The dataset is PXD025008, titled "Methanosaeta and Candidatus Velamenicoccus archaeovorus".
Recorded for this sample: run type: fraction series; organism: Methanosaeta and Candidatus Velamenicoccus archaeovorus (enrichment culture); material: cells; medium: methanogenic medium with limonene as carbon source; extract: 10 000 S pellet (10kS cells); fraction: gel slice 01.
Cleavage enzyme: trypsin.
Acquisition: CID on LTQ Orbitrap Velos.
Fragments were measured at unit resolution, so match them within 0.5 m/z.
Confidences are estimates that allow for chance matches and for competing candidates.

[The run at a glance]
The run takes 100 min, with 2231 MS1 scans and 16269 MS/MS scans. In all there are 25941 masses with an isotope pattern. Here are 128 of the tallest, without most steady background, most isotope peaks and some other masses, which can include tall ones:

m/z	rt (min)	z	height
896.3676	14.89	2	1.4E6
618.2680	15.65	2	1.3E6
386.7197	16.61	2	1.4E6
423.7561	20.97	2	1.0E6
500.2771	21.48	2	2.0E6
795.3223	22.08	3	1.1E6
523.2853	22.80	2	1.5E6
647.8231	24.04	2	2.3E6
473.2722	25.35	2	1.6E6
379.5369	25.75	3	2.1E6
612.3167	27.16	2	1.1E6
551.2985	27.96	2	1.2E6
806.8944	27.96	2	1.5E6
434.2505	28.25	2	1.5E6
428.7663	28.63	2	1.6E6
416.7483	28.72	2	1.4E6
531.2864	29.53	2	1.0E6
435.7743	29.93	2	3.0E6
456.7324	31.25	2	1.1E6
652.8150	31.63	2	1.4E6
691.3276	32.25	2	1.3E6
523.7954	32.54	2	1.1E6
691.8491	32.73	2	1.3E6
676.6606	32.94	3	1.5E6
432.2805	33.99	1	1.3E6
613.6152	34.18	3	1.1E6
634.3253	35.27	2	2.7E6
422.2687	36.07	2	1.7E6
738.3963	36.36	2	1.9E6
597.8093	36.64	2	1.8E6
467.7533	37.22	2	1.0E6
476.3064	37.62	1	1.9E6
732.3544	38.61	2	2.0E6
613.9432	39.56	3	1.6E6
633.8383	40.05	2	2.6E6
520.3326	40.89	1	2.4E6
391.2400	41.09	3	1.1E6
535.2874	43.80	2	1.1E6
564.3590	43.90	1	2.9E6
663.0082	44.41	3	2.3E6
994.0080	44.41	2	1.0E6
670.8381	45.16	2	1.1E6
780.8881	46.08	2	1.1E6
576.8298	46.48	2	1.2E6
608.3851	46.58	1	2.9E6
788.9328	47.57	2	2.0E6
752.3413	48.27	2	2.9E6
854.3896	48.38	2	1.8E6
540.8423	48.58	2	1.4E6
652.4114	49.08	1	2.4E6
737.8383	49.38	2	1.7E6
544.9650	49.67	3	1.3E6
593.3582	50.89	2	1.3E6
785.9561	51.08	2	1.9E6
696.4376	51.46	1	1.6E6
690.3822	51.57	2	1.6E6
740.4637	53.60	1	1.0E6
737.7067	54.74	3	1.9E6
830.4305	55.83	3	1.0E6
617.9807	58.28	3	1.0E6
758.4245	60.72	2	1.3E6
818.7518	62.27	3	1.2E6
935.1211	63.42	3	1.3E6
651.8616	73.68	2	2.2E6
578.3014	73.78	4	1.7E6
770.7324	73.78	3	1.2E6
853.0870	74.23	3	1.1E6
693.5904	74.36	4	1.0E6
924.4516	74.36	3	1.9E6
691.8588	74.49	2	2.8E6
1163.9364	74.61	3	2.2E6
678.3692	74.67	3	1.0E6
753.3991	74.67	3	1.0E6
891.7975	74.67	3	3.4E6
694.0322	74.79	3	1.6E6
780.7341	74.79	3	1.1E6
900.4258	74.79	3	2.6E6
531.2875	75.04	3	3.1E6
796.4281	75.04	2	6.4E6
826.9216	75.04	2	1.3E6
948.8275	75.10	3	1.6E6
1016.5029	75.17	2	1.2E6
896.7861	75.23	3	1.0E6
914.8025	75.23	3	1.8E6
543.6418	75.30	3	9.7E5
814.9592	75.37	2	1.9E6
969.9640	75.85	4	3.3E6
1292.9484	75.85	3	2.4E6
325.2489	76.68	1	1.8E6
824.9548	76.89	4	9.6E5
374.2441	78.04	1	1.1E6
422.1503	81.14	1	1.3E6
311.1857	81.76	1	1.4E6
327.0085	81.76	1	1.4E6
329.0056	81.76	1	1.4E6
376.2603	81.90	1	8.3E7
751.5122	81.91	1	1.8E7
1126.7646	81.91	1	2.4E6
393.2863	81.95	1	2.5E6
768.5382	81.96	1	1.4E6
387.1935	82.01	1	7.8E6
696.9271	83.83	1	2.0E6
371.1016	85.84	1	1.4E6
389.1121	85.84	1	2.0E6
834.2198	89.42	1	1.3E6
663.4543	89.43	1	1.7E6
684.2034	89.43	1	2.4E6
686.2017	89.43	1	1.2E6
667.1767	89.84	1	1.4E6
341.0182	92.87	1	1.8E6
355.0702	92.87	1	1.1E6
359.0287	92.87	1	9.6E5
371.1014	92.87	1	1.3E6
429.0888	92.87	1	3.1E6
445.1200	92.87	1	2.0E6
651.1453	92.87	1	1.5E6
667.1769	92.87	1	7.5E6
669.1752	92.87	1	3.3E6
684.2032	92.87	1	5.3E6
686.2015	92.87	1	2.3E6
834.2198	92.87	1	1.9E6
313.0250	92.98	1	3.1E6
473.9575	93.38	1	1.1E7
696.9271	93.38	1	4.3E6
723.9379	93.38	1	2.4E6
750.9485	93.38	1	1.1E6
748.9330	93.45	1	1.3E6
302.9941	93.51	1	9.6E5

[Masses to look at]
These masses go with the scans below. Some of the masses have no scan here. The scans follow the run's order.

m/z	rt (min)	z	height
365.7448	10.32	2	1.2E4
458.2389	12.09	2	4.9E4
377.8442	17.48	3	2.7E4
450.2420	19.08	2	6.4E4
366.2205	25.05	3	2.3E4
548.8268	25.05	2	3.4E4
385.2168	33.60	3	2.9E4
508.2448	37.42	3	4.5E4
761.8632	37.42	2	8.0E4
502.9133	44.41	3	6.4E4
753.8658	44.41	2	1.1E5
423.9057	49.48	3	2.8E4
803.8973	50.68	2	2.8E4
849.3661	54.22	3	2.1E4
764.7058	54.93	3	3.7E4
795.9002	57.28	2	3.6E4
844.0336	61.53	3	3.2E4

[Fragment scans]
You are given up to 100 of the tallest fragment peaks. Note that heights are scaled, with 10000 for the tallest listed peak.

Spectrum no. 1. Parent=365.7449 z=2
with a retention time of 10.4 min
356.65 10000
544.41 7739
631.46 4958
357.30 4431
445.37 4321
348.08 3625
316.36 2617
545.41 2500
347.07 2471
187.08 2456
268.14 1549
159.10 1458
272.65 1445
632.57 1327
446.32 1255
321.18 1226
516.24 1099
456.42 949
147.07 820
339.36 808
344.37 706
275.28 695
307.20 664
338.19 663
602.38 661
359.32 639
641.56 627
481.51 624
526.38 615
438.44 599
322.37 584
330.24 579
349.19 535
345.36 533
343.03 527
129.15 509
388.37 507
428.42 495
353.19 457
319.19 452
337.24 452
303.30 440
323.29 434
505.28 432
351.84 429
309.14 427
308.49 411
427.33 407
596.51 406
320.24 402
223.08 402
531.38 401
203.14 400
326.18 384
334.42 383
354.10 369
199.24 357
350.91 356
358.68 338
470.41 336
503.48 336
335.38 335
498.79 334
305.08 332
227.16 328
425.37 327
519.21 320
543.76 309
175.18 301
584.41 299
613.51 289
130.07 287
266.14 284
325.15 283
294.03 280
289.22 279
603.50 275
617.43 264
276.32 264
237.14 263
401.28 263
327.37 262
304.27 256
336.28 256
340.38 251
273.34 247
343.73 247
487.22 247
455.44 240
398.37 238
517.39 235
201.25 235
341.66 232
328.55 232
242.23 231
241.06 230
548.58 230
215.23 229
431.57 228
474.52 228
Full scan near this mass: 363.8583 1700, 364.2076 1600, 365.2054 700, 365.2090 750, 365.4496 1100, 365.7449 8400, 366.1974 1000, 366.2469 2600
Best hit: VSVGIKK
Confidence: 98%
Assigned peaks:
147.07: y1
159.10: a2
187.08: b2
268.14: b3-H2O
272.65: y5^2
275.28: y2
316.36: y6^2
356.65: parent-H2O^2
388.37: y3
445.37: y4
446.32: y4+i
456.42: b5
544.41: y5
545.41: y5+i
584.41: b6
631.46: y6
632.57: y6+i

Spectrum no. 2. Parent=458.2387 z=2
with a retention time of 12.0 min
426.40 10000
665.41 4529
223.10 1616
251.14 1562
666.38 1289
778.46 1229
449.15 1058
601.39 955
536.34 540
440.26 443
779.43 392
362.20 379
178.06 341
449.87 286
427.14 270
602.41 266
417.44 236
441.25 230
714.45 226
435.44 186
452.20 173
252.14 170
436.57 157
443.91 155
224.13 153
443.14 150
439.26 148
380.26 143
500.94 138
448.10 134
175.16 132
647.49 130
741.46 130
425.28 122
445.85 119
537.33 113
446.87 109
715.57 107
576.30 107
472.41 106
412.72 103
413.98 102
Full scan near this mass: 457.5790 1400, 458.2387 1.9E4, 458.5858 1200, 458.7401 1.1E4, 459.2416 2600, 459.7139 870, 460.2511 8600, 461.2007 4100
Best hit: HIETIM(ox)R
Confidence: 99%
Assigned peaks:
223.10: a2
251.14: b2
362.20: b3-H2O
449.15: parent-H2O^2
536.34: y4
537.33: y4+i
665.41: y5
666.38: y5+i
778.46: y6
779.43: y6+i

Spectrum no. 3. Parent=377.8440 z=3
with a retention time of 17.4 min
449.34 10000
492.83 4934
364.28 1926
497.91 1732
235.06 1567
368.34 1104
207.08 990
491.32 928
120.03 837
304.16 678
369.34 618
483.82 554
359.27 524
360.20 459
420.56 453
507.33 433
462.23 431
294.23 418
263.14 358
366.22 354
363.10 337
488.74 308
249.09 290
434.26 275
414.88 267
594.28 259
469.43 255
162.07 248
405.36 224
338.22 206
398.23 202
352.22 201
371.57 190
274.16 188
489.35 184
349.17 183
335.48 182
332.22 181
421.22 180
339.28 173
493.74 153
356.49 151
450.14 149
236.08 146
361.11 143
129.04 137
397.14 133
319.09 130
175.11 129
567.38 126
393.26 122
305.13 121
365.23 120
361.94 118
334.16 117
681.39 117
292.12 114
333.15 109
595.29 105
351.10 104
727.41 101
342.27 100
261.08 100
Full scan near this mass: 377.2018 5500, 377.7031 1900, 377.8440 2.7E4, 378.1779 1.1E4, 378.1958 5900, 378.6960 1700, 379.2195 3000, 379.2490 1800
Best hit: FSGIGGGHDER
Confidence: 99%
Assigned peaks:
120.03: imm(F)
207.08: a2
235.06: b2
304.16: y2
364.28: y7^2
405.36: b4
414.88: b9^2
449.34: y9^2
462.23: b5
492.83: y10^2

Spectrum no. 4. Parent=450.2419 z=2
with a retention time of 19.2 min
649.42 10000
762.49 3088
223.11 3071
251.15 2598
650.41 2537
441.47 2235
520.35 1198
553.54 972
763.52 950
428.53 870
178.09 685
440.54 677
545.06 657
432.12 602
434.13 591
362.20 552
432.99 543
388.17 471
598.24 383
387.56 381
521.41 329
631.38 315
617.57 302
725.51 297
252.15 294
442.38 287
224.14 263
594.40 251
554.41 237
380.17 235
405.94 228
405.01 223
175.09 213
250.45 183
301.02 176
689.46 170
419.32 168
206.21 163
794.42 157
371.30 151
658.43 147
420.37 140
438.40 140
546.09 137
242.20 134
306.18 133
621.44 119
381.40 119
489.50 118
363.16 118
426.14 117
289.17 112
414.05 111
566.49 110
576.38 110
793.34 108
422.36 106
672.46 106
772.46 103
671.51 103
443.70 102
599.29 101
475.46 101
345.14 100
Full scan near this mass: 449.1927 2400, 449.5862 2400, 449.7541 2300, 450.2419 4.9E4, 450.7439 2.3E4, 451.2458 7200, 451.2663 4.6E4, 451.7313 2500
Compared with scan 2, the neutral mass is about 15.99 Da lighter. Shared peaks include scan 2's b2. Shifted by that mass: scan 2's y4 to 520.35, y5 to 649.42, y6 to 762.49.
Best hit: HIETIMR
Confidence: 99%
Assigned peaks:
175.09: y1
223.11: a2
251.15: b2
362.20: b3-H2O
363.16: b3-H2O+i
380.17: b3
441.47: parent-H2O^2
520.35: y4
521.41: y4+i
594.40: b5
631.38: y5-H2O
649.42: y5
650.41: y5+i
725.51: b6
762.49: y6
763.52: y6+i

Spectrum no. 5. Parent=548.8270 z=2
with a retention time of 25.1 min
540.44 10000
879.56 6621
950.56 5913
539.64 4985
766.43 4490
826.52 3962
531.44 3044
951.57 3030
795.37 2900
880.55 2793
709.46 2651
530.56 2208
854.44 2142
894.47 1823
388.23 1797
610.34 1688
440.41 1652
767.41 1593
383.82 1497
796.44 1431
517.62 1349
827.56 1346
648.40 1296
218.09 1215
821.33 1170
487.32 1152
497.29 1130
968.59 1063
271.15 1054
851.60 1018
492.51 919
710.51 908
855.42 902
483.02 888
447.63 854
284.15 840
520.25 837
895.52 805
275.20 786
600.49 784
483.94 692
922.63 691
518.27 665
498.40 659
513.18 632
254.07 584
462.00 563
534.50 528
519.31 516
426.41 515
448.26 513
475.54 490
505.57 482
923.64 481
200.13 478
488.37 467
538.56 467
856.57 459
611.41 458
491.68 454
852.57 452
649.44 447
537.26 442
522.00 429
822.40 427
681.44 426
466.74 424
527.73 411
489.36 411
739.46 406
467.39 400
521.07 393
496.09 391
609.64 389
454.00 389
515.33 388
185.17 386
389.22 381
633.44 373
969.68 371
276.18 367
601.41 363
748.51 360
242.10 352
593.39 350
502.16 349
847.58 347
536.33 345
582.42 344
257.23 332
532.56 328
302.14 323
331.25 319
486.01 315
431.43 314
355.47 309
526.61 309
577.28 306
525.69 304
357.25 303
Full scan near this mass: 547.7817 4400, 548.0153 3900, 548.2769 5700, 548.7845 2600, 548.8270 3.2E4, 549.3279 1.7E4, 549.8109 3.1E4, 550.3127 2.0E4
Best hit: NRPEIVGLAK
Confidence: 99%
Assigned peaks:
200.13: y2-H2O
218.09: y2
254.07: b2-NH3
271.15: b2
331.25: y3
383.82: b7^2
388.23: y4
389.22: y4+i
440.41: b8^2
487.32: y5
488.37: y5+i
497.29: b4
539.64: parent-H2O^2
593.39: b5-NH3
600.49: y6
601.41: y6+i
610.34: b5
611.41: b5+i
681.44: a6
709.46: b6
710.51: b6+i
748.51: b7-H2O
766.43: b7
767.41: b7+i
826.52: y8
827.56: y8+i
879.56: b8
880.55: b8+i
950.56: b9
951.57: b9+i

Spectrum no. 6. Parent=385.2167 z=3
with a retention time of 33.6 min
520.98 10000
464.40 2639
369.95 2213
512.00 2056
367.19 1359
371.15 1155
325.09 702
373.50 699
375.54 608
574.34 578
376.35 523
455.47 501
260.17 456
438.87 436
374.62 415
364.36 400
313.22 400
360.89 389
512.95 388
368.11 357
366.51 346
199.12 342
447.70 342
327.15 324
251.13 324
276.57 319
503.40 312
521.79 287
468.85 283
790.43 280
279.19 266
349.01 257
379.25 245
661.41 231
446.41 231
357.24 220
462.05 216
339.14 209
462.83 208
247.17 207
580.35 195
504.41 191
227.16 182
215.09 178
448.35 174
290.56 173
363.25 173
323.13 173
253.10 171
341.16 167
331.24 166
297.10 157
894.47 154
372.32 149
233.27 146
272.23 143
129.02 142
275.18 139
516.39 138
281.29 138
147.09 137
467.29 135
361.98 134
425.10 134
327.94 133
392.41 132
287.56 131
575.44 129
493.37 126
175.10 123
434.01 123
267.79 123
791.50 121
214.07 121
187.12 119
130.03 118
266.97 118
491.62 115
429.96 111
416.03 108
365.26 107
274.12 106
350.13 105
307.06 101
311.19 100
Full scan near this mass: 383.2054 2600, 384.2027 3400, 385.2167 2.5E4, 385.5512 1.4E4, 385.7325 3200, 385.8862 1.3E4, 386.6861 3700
Best hit: LLHESWQIK
Confidence: 99%
Assigned peaks:
199.12: a2
247.17: b4^2
260.17: y2
364.36: b3
365.26: b3+i
447.70: b7^2
464.40: y7^2
512.00: y8-H2O^2
520.98: y8^2
574.34: y4
575.44: y4+i
661.41: y5
790.43: y6
791.50: y6+i

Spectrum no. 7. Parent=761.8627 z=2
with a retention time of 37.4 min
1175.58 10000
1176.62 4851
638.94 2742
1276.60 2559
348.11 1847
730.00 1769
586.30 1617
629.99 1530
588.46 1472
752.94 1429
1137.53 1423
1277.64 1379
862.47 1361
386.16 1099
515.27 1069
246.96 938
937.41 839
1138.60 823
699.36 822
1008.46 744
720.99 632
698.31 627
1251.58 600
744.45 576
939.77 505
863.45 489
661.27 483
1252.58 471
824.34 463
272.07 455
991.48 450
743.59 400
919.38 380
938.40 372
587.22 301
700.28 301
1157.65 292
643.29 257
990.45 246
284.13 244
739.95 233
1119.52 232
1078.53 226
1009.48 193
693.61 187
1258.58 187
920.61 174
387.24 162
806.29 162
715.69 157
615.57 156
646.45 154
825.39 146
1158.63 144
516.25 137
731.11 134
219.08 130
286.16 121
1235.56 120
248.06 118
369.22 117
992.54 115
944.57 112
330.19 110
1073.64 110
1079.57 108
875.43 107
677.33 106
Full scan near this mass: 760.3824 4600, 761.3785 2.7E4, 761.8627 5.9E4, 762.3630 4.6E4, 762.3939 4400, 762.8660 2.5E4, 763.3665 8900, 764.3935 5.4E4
Best hit: M(ox)VTPSEYLAENPR
Confidence: 99%
Assigned peaks:
246.96: b2
272.07: y2
348.11: b3
386.16: y3
387.24: y3+i
515.27: y4
516.25: y4+i
586.30: y5
587.22: y5+i
588.46: y10^2
629.99: y11-H2O^2
638.94: y11^2
643.29: b6-H2O
661.27: b6
699.36: y6
700.28: y6+i
752.94: parent-H2O^2
824.34: b7
825.39: b7+i
862.47: y7
863.45: y7+i
919.38: b8-H2O
937.41: b8
938.40: b8+i
990.45: b9-H2O
991.48: y8
992.54: y8+i
1008.46: b9
1009.48: b9+i
1078.53: y9
1079.57: y9+i
1119.52: b10-H2O
1137.53: b10
1138.60: b10+i
1157.65: y10-H2O
1175.58: y10
1176.62: y10+i
1251.58: b11
1252.58: b11+i
1276.60: y11
1277.64: y11+i

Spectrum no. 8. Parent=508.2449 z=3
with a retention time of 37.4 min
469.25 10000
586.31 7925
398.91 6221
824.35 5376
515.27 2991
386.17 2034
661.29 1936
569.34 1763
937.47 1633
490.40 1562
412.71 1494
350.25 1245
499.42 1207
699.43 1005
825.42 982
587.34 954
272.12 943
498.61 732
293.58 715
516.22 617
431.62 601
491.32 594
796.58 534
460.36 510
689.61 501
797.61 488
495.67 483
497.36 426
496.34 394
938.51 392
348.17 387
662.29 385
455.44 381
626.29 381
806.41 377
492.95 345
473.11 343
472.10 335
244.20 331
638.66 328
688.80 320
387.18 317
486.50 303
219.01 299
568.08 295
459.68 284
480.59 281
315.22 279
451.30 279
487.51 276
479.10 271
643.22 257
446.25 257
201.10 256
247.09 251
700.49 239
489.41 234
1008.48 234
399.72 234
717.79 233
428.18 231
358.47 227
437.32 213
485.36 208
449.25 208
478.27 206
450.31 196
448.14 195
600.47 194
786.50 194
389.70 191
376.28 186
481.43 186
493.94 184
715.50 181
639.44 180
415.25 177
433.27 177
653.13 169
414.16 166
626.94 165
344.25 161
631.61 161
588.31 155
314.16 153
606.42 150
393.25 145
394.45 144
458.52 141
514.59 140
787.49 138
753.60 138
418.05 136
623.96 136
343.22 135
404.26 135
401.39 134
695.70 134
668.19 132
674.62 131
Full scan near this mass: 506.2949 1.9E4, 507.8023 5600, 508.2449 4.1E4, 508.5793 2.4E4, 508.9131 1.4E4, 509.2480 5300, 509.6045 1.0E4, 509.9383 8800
The same neutral mass as scan 7, in a different charge state and at about the same time. Recurring here: scan 7's b7, b8, b9, y2, y3, y4, y5 and y6.
Best hit: M(ox)VTPSEYLAENPR
Confidence: 99%
Assigned peaks:
247.09: b2
272.12: y2
348.17: b3
350.25: y6^2
386.17: y3
387.18: y3+i
412.71: b7^2
469.25: b8^2
515.27: y4
516.22: y4+i
569.34: b10^2 or y5-NH3
586.31: y5
587.34: y5+i
626.29: b11^2
661.29: b6
662.29: b6+i
699.43: y6
700.49: y6+i
824.35: b7
825.42: b7+i
937.47: b8
938.51: b8+i
1008.48: b9

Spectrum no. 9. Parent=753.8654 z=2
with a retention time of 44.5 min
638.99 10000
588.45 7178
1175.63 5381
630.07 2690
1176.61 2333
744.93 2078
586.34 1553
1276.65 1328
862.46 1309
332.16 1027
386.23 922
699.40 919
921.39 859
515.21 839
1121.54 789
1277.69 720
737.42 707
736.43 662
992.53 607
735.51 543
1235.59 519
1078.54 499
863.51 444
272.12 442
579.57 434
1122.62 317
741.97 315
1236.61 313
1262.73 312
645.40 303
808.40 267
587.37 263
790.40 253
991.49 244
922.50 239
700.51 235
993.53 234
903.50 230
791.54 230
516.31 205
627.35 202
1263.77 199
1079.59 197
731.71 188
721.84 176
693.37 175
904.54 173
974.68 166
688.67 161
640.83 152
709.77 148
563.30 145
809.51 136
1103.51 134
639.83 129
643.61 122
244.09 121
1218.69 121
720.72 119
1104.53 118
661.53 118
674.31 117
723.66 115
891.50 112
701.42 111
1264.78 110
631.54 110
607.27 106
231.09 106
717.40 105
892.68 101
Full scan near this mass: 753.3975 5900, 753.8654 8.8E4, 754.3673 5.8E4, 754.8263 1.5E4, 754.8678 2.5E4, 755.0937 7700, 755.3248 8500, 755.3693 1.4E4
Compared with scan 7, this peptide measures about 15.99 Da lighter. Recurring here: that scan's y6, y7, y8, y9, y10, y10^2, y11 and y11^2. Shifted by that mass: that scan's b3 to 332.16, b6 to 645.40, b7 to 808.40, b8 to 921.39, b9 to 992.53.
Best hit: MVTPSEYLAENPR
Confidence: 99%
Assigned peaks:
272.12: y2
332.16: b3
386.23: y3
515.21: y4
516.31: b5
586.34: y5
587.37: y5+i
588.45: y10^2
627.35: b6-H2O
630.07: y11-H2O^2
638.99: y11^2
645.40: b6
699.40: y6
700.51: y6+i
744.93: parent-H2O^2
790.40: b7-H2O
808.40: b7
809.51: b7+i
862.46: y7
863.51: y7+i
903.50: b8-H2O
921.39: b8
922.50: b8+i
991.49: y8
992.53: b9
993.53: b9+i
1078.54: y9
1079.59: y9+i
1121.54: b10
1122.62: b10+i
1175.63: y10
1176.61: y10+i
1235.59: b11
1236.61: b11+i
1276.65: y11
1277.69: y11+i

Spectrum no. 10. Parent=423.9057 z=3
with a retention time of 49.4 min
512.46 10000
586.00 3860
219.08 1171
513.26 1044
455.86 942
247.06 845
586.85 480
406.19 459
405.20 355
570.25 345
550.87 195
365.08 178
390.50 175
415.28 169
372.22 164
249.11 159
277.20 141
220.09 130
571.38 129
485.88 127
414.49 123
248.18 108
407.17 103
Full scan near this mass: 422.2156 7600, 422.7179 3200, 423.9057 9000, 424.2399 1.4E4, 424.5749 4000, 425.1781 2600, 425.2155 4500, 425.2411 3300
Best hit: VFLMYEALRK
Confidence: 90%
Assigned peaks:
219.08: a2
247.06: b2
455.86: y7^2
512.46: y8^2
586.00: y9^2

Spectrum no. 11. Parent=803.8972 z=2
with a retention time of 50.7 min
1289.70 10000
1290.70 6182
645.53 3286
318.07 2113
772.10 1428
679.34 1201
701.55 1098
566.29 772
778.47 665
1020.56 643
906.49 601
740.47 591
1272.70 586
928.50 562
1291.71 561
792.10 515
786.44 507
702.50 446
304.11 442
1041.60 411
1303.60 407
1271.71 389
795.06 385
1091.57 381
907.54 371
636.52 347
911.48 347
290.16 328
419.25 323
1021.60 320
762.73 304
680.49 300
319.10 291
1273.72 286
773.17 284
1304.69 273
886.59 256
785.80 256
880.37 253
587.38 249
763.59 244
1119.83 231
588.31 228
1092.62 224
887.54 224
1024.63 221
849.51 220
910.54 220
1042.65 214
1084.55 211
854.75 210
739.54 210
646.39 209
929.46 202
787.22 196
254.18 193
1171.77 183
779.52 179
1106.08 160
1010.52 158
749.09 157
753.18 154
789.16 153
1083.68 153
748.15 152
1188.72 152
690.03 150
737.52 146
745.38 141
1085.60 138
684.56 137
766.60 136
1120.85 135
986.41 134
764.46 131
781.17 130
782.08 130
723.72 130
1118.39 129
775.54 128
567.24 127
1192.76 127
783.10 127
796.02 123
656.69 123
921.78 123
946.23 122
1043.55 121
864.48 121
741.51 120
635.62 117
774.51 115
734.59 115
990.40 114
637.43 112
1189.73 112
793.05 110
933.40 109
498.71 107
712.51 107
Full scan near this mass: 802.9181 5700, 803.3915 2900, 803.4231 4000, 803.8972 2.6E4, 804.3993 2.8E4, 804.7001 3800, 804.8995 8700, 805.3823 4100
Best hit: M(ox)GIPTANGAVLFDER
Confidence: 99%
Assigned peaks:
290.16: a3
304.11: y2
318.07: b3
419.25: y3
566.29: y4
567.24: y4+i
587.38: b6
645.53: y12^2
679.34: y5
680.49: y5+i
701.55: b7
702.50: b7+i
740.47: b8-H2O
741.51: b8-H2O+i
778.47: y6
779.52: y6+i
795.06: parent-H2O^2
849.51: y7
906.49: y8
907.54: y8+i
910.54: b10-H2O
911.48: b10-NH3
928.50: b10
929.46: b10+i
1020.56: y9
1021.60: y9+i
1024.63: b11-NH3
1041.60: b11
1042.65: b11+i
1091.57: y10
1092.62: y10+i
1271.71: y12-H2O
1272.70: y12-NH3
1273.72: y12-NH3+i
1289.70: y12
1290.70: y12+i
1303.60: b13
1304.69: b13+i

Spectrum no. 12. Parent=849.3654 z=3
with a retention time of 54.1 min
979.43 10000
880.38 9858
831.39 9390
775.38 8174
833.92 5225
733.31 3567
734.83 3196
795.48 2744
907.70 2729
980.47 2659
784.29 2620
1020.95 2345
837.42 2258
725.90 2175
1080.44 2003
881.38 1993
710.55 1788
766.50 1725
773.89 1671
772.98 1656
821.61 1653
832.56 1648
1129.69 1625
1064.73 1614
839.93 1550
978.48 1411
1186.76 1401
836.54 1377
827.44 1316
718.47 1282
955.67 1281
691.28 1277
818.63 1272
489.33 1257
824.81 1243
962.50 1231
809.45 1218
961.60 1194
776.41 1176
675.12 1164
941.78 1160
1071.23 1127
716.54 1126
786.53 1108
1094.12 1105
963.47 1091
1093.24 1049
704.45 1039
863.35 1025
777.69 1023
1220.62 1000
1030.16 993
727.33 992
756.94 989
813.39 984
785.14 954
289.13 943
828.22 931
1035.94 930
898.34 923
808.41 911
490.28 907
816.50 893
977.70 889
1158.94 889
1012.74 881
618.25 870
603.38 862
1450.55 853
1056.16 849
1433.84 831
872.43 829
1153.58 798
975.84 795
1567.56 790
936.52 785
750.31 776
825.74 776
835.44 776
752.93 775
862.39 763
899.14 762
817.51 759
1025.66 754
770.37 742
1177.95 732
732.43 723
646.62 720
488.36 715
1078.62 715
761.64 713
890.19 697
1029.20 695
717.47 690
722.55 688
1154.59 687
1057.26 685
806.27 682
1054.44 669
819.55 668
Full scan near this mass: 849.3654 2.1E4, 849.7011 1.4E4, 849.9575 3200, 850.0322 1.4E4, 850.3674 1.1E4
Best hit: GSEITDEVM(ox)DSSNSVVFDEAENR
Confidence: 99%
Assigned peaks:
289.13: y2
488.36: b5
489.33: y4
603.38: b6
618.25: y5
691.28: b13^2
725.90: b14-H2O^2
727.33: y13^2
732.43: b7
733.31: y6
734.83: b14^2
775.38: b15-H2O^2
784.29: b15^2
813.39: b8-H2O
831.39: b8
832.56: b8+i
833.92: b16^2
862.39: y7-H2O
863.35: y7-NH3
880.38: y7
881.38: y7+i
907.70: b17^2 or y16^2
962.50: y8-NH3
978.48: b9
979.43: y8
980.47: y8+i
1030.16: y18^2
1056.16: b20-H2O^2
1078.62: y9
1080.44: y19^2
1093.24: b10
1129.69: b21^2
1186.76: b22^2
1450.55: b14-H2O
1567.56: b15

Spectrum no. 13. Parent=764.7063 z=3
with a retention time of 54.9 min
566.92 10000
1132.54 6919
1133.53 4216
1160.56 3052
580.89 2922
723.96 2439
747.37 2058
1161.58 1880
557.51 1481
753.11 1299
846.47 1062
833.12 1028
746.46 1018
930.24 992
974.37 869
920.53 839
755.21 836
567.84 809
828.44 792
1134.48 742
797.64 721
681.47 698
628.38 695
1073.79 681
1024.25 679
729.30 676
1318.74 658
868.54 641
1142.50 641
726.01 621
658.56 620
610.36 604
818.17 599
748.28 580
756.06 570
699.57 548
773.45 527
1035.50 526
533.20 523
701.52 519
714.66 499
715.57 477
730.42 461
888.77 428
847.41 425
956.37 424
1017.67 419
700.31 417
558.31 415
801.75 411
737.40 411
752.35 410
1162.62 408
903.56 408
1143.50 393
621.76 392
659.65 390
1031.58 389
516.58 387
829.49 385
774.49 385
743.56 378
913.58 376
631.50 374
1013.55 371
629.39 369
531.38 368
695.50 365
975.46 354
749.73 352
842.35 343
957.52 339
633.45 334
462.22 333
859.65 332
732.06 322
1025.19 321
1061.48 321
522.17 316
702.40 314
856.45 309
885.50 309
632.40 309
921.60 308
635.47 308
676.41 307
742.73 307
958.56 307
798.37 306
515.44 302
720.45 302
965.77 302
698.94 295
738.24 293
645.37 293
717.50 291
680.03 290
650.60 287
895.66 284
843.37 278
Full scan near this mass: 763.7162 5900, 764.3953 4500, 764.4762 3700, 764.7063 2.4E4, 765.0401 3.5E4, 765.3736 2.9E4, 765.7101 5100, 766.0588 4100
Best hit: EGKDVVAFGAGEPDFDTPDVVK
Confidence: 99%
Assigned peaks:
557.51: y5
566.92: y10^2
580.89: b12^2
610.36: b6-H2O
628.38: b6
723.96: y14^2
773.45: y7
828.44: b8-H2O
833.12: y16^2
846.47: b8
847.41: b8+i
885.50: b9-H2O
920.53: y8
921.60: y8+i
974.37: b19^2
1031.58: b11
1035.50: y9
1132.54: y10
1133.53: y10+i
1160.56: b12
1161.58: b12+i
1318.74: y12

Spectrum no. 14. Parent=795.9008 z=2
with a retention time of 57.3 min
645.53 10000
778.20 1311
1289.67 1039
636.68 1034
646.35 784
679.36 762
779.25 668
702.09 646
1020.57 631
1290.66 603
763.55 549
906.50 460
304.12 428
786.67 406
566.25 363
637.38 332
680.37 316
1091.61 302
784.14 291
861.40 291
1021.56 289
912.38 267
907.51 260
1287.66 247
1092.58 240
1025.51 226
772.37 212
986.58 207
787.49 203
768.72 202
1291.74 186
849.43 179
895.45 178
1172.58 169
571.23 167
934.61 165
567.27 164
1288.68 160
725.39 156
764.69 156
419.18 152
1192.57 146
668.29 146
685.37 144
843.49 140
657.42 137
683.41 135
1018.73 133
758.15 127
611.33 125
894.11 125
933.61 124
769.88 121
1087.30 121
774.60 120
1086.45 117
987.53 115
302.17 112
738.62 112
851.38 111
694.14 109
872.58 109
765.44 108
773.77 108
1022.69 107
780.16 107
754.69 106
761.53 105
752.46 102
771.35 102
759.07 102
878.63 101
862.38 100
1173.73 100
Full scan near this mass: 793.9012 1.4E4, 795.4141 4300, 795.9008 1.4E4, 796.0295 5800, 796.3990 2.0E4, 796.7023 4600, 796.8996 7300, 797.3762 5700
Compared with scan 11, the neutral mass is about 15.99 Da lighter. Shared peaks include that scan's y4, y5, y6, y8, y9, y10, y12 and y12^2. Moved by the same mass: that scan's b10 to 912.38, b11 to 1025.51, b13 to 1287.66.
Best hit: MGIPTANGAVLFDER
Confidence: 99%
Assigned peaks:
304.12: y2
566.25: y4
567.27: y4+i
636.68: y12-H2O^2
645.53: y12^2
679.36: y5
680.37: y5+i
702.09: y13^2
778.20: y6
779.25: y6+i
906.50: y8
907.51: y8+i
912.38: b10
1020.57: y9
1021.56: y9+i
1025.51: b11
1091.61: y10
1092.58: y10+i
1287.66: b13
1288.68: b13+i
1289.67: y12
1290.66: y12+i

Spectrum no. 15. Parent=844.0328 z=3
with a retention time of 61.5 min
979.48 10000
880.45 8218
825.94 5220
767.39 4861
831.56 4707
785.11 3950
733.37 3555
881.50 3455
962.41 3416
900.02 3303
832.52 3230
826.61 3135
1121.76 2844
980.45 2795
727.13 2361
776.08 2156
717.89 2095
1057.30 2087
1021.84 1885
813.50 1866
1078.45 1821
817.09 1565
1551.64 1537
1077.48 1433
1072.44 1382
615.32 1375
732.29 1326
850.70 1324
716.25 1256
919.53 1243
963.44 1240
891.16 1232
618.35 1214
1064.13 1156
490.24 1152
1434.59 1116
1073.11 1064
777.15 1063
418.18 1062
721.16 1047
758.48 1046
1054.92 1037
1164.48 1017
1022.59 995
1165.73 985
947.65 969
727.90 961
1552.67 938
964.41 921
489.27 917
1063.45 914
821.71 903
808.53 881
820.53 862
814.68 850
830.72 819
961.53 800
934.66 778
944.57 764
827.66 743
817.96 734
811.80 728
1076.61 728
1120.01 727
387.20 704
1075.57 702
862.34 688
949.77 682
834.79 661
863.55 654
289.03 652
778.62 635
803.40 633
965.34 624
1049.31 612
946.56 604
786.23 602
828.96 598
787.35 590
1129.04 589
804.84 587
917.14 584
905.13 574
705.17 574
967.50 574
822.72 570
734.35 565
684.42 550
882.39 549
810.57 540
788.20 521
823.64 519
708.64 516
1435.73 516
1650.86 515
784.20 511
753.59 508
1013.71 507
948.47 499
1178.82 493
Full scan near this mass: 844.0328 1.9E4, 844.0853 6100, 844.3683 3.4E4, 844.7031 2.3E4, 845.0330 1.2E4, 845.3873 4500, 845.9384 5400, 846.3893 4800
Compared with scan 12, the neutral mass is about 16.00 Da lighter. Shared peaks include scan 12's b7, b8, y4, y5, y6, y7, y8 and y9. Shifted by that mass, divided by the ion's charge: scan 12's b9 to 962.41, b10 to 1077.48, b15 to 1551.64, b16^2 to 825.94, b21^2 to 1121.76.
Best hit: GSEITDEVMDSSNSVVFDEAENR
Confidence: 99%
Assigned peaks:
387.20: b4
418.18: y3
489.27: y4
490.24: y8^2
618.35: y5
716.25: y6-NH3
717.89: b14-H2O^2
727.13: b14^2 or y13^2
732.29: b7
733.37: y6
734.35: y6+i
767.39: b15-H2O^2
776.08: y14-H2O^2 or b15^2
785.11: y14^2
803.40: a8
817.09: b16-H2O^2
825.94: b16^2
831.56: b8
832.52: b8+i
850.70: y15^2
862.34: y7-H2O
880.45: y7
881.50: y7+i
900.02: y16^2
961.53: y8-H2O
962.41: b9
963.44: b9+i
979.48: y8
980.45: y8+i
1021.84: y18^2 or b19^2
1057.30: b20^2
1063.45: y19-H2O^2
1072.44: y19^2
1077.48: b10
1078.45: y9
1120.01: y20-H2O^2
1121.76: b21^2
1129.04: y20^2
1164.48: b11
1434.59: b14-H2O
1435.73: b14-H2O+i
1551.64: b15
1552.67: b15+i
1650.86: b16

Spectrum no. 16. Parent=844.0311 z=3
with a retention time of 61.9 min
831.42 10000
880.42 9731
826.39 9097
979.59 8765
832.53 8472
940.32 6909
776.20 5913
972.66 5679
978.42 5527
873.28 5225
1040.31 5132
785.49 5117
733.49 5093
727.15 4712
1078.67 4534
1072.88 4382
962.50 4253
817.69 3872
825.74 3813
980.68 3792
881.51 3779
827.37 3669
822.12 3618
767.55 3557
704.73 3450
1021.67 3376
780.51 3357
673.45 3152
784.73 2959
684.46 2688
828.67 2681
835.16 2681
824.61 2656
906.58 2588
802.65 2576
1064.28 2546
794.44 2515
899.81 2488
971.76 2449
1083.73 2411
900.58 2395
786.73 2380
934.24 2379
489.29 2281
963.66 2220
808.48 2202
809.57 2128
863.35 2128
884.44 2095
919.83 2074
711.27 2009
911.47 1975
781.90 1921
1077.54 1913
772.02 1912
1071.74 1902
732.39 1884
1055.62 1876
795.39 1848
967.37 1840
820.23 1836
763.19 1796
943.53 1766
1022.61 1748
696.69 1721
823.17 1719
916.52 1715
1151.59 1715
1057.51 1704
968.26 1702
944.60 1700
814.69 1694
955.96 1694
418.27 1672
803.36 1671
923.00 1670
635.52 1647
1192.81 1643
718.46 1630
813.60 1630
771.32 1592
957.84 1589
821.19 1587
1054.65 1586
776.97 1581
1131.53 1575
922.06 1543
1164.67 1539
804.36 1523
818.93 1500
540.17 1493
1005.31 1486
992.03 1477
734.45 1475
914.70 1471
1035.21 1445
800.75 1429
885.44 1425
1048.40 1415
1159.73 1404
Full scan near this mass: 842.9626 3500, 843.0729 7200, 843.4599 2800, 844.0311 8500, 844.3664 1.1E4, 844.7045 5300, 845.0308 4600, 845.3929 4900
Same precursor as scan 15 and at about the same time. Recurring here: that scan's b11, y3, y4, y6, y7, y8, y9 and y19^2.
Best hit: GSEITDEVMDSSNSVVFDEAENR
Confidence: 99%
Assigned peaks:
418.27: y3
489.29: y4
727.15: b14^2
732.39: b7
733.49: y6
734.45: y6+i
767.55: b15-H2O^2
831.42: b8
880.42: y7
881.51: y7+i
962.50: b9
963.66: b9+i
979.59: y8
980.68: y8+i
1021.67: b19^2
1072.88: y19^2
1077.54: b10
1078.67: y9
1164.67: b11

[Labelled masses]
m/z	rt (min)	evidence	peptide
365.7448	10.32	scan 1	VSVGIKK
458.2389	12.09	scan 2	HIETIM(ox)R
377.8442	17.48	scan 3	FSGIGGGHDER
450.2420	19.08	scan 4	HIETIMR
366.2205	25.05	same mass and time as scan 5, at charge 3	NRPEIVGLAK
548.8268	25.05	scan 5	NRPEIVGLAK
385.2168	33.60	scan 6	LLHESWQIK
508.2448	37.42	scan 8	M(ox)VTPSEYLAENPR
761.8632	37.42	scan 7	M(ox)VTPSEYLAENPR
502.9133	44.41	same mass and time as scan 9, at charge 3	MVTPSEYLAENPR
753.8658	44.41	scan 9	MVTPSEYLAENPR
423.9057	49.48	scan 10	VFLMYEALRK
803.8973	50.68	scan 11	M(ox)GIPTANGAVLFDER
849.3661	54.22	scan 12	GSEITDEVM(ox)DSSNSVVFDEAENR
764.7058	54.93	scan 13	EGKDVVAFGAGEPDFDTPDVVK
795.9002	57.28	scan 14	MGIPTANGAVLFDER
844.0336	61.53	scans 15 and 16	GSEITDEVMDSSNSVVFDEAENR